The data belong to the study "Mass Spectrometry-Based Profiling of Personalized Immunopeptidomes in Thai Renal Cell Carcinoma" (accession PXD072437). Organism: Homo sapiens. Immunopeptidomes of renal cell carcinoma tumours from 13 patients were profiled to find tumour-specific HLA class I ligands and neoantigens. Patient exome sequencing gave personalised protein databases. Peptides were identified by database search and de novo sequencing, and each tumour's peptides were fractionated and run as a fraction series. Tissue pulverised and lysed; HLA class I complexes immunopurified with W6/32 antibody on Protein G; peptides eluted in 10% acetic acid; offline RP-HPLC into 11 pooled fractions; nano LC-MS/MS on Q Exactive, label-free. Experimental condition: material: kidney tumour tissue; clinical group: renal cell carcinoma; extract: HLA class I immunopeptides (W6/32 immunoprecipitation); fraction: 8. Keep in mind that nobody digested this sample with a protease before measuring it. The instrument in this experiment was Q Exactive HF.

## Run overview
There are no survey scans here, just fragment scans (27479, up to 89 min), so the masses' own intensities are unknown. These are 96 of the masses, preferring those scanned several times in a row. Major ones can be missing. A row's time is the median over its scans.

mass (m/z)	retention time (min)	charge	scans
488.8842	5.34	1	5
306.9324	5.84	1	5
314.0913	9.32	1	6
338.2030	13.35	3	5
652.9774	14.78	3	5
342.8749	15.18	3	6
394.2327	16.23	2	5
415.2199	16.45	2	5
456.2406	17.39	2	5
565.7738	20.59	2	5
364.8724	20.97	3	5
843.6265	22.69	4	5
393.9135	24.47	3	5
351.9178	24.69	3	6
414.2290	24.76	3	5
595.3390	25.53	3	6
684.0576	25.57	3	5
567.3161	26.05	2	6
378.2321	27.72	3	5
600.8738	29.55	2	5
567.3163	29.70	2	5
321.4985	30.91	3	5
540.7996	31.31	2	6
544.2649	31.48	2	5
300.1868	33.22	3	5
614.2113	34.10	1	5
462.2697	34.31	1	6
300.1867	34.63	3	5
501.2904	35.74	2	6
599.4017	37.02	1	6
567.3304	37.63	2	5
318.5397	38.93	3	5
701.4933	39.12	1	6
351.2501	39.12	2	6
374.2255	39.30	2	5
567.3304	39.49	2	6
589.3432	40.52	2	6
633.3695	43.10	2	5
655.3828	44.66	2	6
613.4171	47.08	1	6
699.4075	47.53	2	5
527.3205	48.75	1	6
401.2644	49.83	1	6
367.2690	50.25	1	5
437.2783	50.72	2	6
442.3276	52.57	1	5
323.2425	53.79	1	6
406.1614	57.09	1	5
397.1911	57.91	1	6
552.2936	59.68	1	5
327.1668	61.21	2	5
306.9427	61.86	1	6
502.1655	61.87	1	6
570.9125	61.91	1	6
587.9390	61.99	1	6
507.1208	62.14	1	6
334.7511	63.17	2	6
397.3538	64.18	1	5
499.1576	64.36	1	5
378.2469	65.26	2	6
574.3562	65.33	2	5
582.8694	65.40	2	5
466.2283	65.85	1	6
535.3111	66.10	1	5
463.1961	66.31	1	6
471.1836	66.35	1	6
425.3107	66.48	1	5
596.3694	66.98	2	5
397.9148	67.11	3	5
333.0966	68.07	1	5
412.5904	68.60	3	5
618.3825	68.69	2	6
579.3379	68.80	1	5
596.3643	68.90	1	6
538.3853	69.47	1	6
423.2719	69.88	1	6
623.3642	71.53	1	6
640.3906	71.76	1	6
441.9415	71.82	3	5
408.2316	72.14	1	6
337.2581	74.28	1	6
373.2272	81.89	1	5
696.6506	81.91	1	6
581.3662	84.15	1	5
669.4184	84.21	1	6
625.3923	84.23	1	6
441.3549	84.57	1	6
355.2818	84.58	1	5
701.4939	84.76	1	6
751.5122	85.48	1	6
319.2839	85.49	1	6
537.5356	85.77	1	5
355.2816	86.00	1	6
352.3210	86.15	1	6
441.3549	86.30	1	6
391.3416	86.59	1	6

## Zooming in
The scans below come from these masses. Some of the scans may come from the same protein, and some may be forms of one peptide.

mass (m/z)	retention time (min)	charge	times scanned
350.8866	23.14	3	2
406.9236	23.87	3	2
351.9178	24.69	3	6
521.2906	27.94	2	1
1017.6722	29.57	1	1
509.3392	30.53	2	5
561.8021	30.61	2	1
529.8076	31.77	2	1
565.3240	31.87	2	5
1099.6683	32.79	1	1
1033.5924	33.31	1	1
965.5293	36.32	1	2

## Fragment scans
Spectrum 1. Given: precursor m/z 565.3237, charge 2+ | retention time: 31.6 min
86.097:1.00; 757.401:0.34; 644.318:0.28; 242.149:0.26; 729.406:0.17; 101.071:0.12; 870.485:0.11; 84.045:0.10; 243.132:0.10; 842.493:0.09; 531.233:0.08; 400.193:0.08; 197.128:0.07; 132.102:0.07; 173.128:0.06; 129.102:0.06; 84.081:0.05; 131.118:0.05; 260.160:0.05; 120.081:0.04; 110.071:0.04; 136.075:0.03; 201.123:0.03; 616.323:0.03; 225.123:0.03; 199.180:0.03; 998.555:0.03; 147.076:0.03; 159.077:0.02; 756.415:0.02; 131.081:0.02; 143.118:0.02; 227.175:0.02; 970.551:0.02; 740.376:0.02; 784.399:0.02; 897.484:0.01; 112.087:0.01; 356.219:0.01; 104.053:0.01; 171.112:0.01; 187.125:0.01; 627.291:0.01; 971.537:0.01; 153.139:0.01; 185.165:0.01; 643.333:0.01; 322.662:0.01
What each peak is: y1 (132.102) | y2 (260.160) | b3 (400.193) | b4 (531.233) | b5 (644.318) | b5++ (322.662) | b6 (757.401) | b7 (870.485) | y2-H2O (242.149) | y2-NH3 (243.132) | y3-NH3 (356.219) | b5-NH3 (627.291) | b6-NH3 (740.376) | a5 (616.323) | a6 (729.406) | a7 (842.493) | LI-CO internal (199.180) | LI internal (227.175) | Imm-Q-NH3 (84.045) | Imm-L/I (86.097) | Imm-Q (101.071) | Imm-M (104.053) | Imm-R-NH3 (112.087)
Match: RQDMLILQI (98%)
Protein: Phosphatidylinositol 4,5-bisphosphate 3-kinase catalytic subunit gamma isoform (PIK3CG, P48736)

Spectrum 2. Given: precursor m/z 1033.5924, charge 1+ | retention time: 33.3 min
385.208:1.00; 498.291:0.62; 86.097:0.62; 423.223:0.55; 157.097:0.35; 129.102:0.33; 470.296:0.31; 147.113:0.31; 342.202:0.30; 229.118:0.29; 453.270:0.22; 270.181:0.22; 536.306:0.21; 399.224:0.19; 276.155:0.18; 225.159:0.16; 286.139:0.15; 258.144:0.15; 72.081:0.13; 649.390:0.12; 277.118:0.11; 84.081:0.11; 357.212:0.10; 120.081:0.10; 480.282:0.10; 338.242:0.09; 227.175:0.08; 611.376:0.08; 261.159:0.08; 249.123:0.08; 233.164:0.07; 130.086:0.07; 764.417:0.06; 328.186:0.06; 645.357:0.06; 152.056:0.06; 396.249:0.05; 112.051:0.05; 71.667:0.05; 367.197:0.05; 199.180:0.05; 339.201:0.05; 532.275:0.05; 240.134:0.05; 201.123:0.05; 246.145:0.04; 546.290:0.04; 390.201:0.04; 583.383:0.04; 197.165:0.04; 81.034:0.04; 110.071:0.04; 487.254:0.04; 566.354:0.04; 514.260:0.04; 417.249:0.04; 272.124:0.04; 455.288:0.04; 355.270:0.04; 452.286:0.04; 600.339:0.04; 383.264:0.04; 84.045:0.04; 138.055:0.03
What each peak is: y1 (147.113) | y2 (276.155) | y3 (423.223) | y4 (536.306) | y5 (649.390) | y6 (764.417) | b2 (157.097) | b3 (270.181) | b4 (385.208) | b5 (498.291) | b6 (611.376) | y2-H2O (258.144) | b4-H2O (367.197) | b5-H2O (480.282) | a2 (129.102) | a4 (357.212) | a5 (470.296) | a6 (583.383) | LI-CO internal (199.180) | ID-CO internal (201.123) | LI internal (227.175) | ID internal (229.118) | IF-CO internal (233.164) | FE-CO internal (249.123) | IF internal (261.159) | FE internal (277.118) | VID internal (328.186) | IDL internal (342.202) | IFE internal (390.201) | IDLI internal (455.288) | Imm-V (72.081) | Imm-E-H2O (84.045) | Imm-K-NH3 (84.081) | Imm-L/I (86.097) | Imm-F (120.081)
Match: GVIDLIFEK (99%)
Protein: Eukaryotic translation initiation factor 4 gamma 1 (EIF4G1, Q04637)

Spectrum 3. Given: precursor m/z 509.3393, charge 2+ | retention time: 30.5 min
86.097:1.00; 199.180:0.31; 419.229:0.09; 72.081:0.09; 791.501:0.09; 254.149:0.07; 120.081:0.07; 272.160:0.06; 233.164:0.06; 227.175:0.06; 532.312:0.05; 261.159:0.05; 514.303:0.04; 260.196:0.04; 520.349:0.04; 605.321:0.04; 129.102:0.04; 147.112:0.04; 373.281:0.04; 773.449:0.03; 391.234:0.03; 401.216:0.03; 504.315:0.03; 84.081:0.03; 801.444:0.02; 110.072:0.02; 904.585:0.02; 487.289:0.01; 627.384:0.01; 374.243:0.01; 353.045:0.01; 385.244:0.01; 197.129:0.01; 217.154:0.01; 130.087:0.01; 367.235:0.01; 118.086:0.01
What each peak is: y1 (147.112) | y2 (260.196) | y3 (373.281) | y4 (520.349) | y7 (791.501) | y8 (904.585) | b2 (227.175) | b4 (385.244) | y1-H2O (129.102) | y1-NH3 (130.087) | b4-H2O (367.235) | b6-H2O (627.384) | a2 (199.180) | IF-CO internal (233.164) | IGT-H2O internal (254.149) | IF internal (261.159) | IGT internal (272.160) | IFI internal (374.243) | GTIF internal (419.229) | Imm-K-NH3 (84.081) | Imm-L/I (86.097) | Imm-F (120.081)
Match: IIGTIFIIK (99%)
Protein: HLA class II histocompatibility antigen, DR alpha chain (HLA-DRA, P01903)

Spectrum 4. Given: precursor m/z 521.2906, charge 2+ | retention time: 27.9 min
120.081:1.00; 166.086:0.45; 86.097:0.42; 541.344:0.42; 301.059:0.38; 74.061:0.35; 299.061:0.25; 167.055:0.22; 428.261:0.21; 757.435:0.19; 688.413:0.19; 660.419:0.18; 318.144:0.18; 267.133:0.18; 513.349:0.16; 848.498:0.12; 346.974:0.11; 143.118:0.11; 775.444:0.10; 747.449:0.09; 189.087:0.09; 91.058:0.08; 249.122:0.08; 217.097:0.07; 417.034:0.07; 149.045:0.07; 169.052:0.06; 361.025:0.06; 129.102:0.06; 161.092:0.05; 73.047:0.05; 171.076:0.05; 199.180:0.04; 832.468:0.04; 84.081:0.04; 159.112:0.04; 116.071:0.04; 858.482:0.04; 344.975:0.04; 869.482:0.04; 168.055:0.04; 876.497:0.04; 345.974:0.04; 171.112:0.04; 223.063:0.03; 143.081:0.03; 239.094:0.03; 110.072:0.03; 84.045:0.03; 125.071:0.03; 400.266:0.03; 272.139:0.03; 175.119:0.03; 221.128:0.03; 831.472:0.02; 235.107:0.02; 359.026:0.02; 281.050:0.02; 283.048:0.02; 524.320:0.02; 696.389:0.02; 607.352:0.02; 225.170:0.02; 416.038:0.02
What each peak is: y1 (166.086) | y2 (267.133) | b4 (428.261) | b5 (541.344) | b6 (688.413) | b7 (775.444) | b8 (876.497) | y2-H2O (249.122) | b5-NH3 (524.320) | b7-H2O (757.435) | b8-H2O (858.482) | a4 (400.266) | a5 (513.349) | a6 (660.419) | a7 (747.449) | a8 (848.498) | ST-CO internal (161.092) | ST-H2O internal (171.076) | ST internal (189.087) | FS-H2O internal (217.097) | FS internal (235.107) | Imm-T (74.061) | Imm-L/I (86.097) | Imm-F (120.081)
Match: RISAIFSTF (98%)
Protein: Hepatocyte growth factor receptor (MET, P08581)

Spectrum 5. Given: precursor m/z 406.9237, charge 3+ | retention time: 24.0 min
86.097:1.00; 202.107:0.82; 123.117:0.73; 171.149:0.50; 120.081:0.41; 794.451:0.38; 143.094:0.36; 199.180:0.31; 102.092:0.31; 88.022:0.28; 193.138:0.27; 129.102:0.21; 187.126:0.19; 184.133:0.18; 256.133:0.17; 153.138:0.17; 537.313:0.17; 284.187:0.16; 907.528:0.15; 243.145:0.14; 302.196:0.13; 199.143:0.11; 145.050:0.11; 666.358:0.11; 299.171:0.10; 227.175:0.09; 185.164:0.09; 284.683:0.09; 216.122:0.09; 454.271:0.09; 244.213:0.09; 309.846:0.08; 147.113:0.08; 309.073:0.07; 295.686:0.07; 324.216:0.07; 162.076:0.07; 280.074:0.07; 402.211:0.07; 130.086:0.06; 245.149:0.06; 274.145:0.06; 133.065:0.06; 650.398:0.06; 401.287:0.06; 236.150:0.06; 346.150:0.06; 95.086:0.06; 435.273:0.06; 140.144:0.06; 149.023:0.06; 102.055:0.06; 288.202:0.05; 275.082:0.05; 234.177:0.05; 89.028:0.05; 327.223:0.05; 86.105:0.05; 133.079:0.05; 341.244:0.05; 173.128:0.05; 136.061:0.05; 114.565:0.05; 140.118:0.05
What each peak is: y1 (147.113) | y4 (537.313) | y5 (650.398) | y7 (794.451) | y8 (907.528) | y8++ (454.271) | b2 (199.143) | y1-H2O (129.102) | y1-NH3 (130.086) | a2 (171.149) | Imm-L/I (86.097) | Imm-F (120.081)
Match: VVLLGSLFSRK (99%)
Protein: Bcl-2-like protein 1 (BCL2L1, Q07817)

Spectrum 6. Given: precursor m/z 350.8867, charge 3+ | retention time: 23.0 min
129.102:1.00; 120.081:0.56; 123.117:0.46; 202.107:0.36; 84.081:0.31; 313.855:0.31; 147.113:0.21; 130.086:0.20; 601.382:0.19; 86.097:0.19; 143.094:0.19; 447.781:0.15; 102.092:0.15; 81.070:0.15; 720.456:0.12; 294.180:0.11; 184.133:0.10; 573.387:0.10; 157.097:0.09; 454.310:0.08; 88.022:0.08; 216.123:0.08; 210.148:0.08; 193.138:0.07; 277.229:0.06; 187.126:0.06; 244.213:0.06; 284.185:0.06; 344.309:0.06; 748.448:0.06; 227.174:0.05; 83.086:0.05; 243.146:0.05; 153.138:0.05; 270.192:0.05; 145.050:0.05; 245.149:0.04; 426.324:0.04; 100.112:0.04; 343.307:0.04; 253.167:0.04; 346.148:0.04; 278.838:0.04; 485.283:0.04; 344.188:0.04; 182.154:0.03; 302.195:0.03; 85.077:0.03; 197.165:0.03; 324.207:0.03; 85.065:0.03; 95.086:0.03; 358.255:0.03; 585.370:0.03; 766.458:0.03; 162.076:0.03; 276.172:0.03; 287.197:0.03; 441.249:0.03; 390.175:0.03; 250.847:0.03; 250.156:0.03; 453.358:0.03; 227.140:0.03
What each peak is: y1 (147.113) | y2 (294.180) | y3 (441.249) | y7++ (447.781) | b2 (157.097) | y1-NH3 (130.086) | y2-H2O (276.172) | a2 (129.102) | LRAL internal (454.310) | Imm-K-NH3 (84.081) | Imm-L/I (86.097) | Imm-F (120.081)
Match: GVLRALFFK (95%)
Protein: Tuberin (TSC2, P49815)

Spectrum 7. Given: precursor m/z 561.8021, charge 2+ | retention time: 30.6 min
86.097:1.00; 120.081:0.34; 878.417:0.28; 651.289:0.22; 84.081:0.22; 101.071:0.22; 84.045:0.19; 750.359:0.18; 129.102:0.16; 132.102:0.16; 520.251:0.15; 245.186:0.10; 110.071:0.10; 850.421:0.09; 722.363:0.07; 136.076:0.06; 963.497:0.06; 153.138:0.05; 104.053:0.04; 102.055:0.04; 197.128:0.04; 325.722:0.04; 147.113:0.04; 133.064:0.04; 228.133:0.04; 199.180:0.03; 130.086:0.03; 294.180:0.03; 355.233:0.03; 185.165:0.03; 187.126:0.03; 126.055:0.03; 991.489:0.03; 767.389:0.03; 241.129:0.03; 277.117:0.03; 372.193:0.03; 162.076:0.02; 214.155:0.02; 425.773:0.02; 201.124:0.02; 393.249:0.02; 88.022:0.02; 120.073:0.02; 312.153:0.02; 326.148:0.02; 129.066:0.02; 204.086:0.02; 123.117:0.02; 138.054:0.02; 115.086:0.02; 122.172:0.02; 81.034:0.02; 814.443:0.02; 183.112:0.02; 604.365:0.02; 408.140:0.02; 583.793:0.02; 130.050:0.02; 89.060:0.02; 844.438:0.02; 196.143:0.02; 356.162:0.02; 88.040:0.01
What each peak is: y1 (132.102) | y2 (245.186) | b4 (520.251) | b5 (651.289) | b5++ (326.148) | b6 (750.359) | b7 (878.417) | y3-H2O (355.233) | b2-NH3 (241.129) | a6 (722.363) | a7 (850.421) | VQ internal (228.133) | Imm-Q-NH3 (84.045) | Imm-L/I (86.097) | Imm-D (88.040) | Imm-Q (101.071) | Imm-M (104.053) | Imm-F (120.081)
Match: TRFDMVQLI (95%)
Protein: Serine/threonine-protein kinase A-Raf (ARAF, P10398)

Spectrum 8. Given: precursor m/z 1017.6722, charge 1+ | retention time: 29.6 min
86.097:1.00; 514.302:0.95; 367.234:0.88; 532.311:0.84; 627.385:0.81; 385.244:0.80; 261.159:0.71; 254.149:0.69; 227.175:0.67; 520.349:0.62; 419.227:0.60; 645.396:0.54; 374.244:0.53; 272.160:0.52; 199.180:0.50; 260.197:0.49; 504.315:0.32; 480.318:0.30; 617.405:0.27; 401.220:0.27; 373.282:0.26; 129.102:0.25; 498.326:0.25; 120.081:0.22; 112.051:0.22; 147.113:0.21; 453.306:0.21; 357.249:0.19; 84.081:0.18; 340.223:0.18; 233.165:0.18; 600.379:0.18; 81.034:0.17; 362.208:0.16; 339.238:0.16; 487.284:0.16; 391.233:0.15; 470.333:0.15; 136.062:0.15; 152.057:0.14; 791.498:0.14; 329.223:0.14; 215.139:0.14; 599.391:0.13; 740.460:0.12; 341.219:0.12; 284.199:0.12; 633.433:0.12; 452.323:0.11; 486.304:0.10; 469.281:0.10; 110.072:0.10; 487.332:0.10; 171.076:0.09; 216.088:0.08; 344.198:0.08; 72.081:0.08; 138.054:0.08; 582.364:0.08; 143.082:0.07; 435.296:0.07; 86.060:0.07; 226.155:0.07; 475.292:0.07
Same neutral mass as scan 3, in a different charge state. The peaks in common include scan 3's b2, b4, y1, y2, y3, y4 and y7.
What each peak is: y1 (147.113) | y2 (260.197) | y3 (373.282) | y4 (520.349) | y5 (633.433) | y7 (791.498) | b2 (227.175) | b3 (284.199) | b4 (385.244) | b5 (498.326) | b6 (645.396) | y1-H2O (129.102) | b4-H2O (367.234) | b5-H2O (480.318) | b6-H2O (627.385) | a2 (199.180) | a4 (357.249) | a5 (470.333) | a6 (617.405) | TI internal (215.139) | IF-CO internal (233.165) | IGT-H2O internal (254.149) | IF internal (261.159) | IGT internal (272.160) | TIF-H2O internal (344.198) | TIF internal (362.208) | IFI internal (374.244) | GTIF internal (419.227) | TIFI internal (475.292) | Imm-K-NH3 (84.081) | Imm-L/I (86.097) | Imm-F (120.081)
Match: IIGTIFIIK (99%)
Protein: HLA class II histocompatibility antigen, DR alpha chain (HLA-DRA, P01903)

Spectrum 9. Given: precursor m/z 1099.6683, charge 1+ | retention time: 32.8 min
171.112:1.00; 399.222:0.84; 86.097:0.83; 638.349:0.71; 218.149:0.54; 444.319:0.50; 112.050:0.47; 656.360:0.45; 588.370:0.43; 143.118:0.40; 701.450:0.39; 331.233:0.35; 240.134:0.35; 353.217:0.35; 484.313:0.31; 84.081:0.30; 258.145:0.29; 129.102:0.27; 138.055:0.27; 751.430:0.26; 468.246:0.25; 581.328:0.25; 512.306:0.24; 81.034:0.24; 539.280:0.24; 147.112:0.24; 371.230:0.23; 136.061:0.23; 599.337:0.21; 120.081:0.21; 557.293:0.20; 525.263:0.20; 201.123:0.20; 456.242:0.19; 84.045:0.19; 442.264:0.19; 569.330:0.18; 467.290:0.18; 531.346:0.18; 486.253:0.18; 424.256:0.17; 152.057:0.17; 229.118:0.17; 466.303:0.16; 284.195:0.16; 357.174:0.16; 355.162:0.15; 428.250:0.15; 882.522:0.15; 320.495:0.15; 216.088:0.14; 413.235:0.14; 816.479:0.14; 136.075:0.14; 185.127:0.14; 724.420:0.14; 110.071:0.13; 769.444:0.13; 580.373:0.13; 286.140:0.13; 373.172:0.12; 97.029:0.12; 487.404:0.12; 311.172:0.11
What each peak is: y1 (147.112) | y2 (218.149) | y3 (331.233) | y4 (444.319) | y5 (531.346) | y6 (588.370) | y7 (701.450) | y8 (816.479) | b2 (171.112) | b3 (284.195) | b4 (399.222) | b5 (512.306) | b6 (569.330) | b7 (656.360) | b8 (769.444) | b9 (882.522) | y1-H2O (129.102) | b7-H2O (638.349) | b8-H2O (751.430) | a2 (143.118) | a4 (371.230) | a5 (484.313) | LA internal (185.127) | SL internal (201.123) | LD internal (229.118) | LGS-H2O internal (240.134) | LGS internal (258.145) | DLG internal (286.140) | DLGS internal (373.172) | Imm-K-NH3 (84.081) | Imm-L/I (86.097)
Match: AVLDLGSLLAK (99%)
Protein: Protein FAM149A (FAM149A, A5PLN7)

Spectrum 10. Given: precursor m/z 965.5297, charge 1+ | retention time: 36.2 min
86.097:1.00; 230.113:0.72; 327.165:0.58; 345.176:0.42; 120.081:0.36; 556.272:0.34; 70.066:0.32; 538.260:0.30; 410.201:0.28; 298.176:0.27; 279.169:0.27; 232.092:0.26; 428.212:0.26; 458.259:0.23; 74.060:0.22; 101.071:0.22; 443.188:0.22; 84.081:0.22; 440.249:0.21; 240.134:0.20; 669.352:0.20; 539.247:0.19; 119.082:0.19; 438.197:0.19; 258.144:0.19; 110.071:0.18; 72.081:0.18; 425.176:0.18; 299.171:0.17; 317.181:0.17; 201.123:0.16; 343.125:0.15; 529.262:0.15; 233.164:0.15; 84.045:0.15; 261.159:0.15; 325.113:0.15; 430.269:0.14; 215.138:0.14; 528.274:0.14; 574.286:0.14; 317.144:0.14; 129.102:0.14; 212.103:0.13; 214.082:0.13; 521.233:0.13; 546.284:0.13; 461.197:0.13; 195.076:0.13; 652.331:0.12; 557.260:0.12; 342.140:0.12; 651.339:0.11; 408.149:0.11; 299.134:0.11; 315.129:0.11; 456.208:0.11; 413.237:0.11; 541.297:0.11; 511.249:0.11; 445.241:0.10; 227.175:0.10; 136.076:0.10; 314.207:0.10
What each peak is: y2 (279.169) | b2 (230.113) | b3 (317.144) | b5 (461.197) | b6 (574.286) | y2-H2O (261.159) | b5-H2O (443.188) | b6-H2O (556.272) | b6-NH3 (557.260) | b7-H2O (669.352) | a1 (74.060) | a6 (546.284) | SGS-H2O internal (214.082) | SGS internal (232.092) | GSL-H2O internal (240.134) | GSL internal (258.144) | SLL internal (314.207) | SGSL internal (345.176) | Imm-Q-NH3 (84.045) | Imm-L/I (86.097) | Imm-Q (101.071) | Imm-F (120.081)
Match: TQSGSLLFI (99%)
Protein: Serpin H1 (SERPINH1, P50454)

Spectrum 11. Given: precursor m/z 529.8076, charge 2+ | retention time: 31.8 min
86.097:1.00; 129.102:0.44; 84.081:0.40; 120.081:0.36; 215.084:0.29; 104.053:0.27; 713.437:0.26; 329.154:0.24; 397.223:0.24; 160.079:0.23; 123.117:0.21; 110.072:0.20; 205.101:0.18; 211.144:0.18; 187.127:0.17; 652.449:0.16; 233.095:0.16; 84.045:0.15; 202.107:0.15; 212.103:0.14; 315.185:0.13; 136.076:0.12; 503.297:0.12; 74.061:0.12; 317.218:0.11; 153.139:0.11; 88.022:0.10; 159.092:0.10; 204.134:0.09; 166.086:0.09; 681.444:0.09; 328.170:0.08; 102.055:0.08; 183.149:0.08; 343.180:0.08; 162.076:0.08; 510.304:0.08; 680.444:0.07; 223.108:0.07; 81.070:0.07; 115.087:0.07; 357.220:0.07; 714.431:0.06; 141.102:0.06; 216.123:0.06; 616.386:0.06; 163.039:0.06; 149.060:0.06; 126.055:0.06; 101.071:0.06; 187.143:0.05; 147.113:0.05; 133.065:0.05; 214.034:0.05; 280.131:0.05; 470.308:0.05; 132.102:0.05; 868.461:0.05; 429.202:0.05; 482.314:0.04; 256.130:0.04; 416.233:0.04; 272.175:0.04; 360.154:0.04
What each peak is: y1 (147.113) | y2 (204.134) | y3 (317.218) | y4 (503.297) | y5 (616.386) | y6 (713.437) | y6++ (357.220) | b2 (233.095) | y1-H2O (129.102) | b2-H2O (215.084) | b3-H2O (328.170) | a2 (205.101) | PLW internal (397.223) | LPLW internal (510.304) | Imm-T (74.061) | Imm-K-NH3 (84.081) | Imm-L/I (86.097) | Imm-M (104.053) | Imm-W (159.092)
Match: MTLPLWIGK (98%)
Protein: SAGA-associated factor 29 (SGF29, Q96ES7)

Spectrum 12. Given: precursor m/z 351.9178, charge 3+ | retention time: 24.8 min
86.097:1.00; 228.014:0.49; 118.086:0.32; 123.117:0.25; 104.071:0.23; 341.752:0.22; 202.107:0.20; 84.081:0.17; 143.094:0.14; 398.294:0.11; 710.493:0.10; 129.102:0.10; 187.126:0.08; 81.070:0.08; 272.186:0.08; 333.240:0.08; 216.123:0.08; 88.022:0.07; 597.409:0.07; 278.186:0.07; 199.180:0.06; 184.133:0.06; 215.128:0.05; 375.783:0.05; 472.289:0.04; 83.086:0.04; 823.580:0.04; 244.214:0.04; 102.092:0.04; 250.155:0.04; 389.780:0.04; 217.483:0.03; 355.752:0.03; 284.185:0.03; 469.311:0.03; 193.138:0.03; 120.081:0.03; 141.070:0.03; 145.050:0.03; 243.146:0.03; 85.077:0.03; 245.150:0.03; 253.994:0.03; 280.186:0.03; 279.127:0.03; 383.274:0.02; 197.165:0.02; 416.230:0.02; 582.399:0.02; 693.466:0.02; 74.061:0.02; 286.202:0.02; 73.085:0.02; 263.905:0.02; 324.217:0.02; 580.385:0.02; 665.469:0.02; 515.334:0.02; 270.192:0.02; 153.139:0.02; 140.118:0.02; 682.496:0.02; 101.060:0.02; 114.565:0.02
What each peak is: y1 (118.086) | b5 (597.409) | b6 (710.493) | b6++ (355.752) | b7 (823.580) | b5-NH3 (580.385) | b6-NH3 (693.466) | a6 (682.496) | LKNL internal (469.311) | Imm-K-NH3 (84.081) | Imm-L/I (86.097)
Match: KLKNLILLV (95%)
Protein: 2'-5'-oligoadenylate synthase 3 (OAS3, Q9Y6K5)

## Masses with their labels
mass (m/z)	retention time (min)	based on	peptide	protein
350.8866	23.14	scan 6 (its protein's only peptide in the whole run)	GVLRALFFK	TSC2 (rests on one peptide)
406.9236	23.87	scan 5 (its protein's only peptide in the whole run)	VVLLGSLFSRK	BCL2L1 (rests on one peptide)
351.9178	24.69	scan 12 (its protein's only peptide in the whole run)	KLKNLILLV	OAS3 (rests on one peptide)
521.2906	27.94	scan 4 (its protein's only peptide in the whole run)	RISAIFSTF	MET (rests on one peptide)
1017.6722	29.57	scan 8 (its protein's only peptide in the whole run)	IIGTIFIIK	HLA-DRA (rests on one peptide)
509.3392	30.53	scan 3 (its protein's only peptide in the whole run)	IIGTIFIIK	HLA-DRA (rests on one peptide)
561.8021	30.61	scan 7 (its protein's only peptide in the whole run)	TRFDMVQLI	ARAF (rests on one peptide)
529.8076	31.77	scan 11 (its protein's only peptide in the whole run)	MTLPLWIGK	SGF29 (rests on one peptide)
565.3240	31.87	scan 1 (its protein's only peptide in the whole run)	RQDMLILQI	PIK3CG (rests on one peptide)
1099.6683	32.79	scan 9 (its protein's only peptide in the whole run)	AVLDLGSLLAK	FAM149A (rests on one peptide)
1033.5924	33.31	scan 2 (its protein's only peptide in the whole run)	GVIDLIFEK	EIF4G1 (rests on one peptide)
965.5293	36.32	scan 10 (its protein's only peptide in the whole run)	TQSGSLLFI	SERPINH1 (rests on one peptide)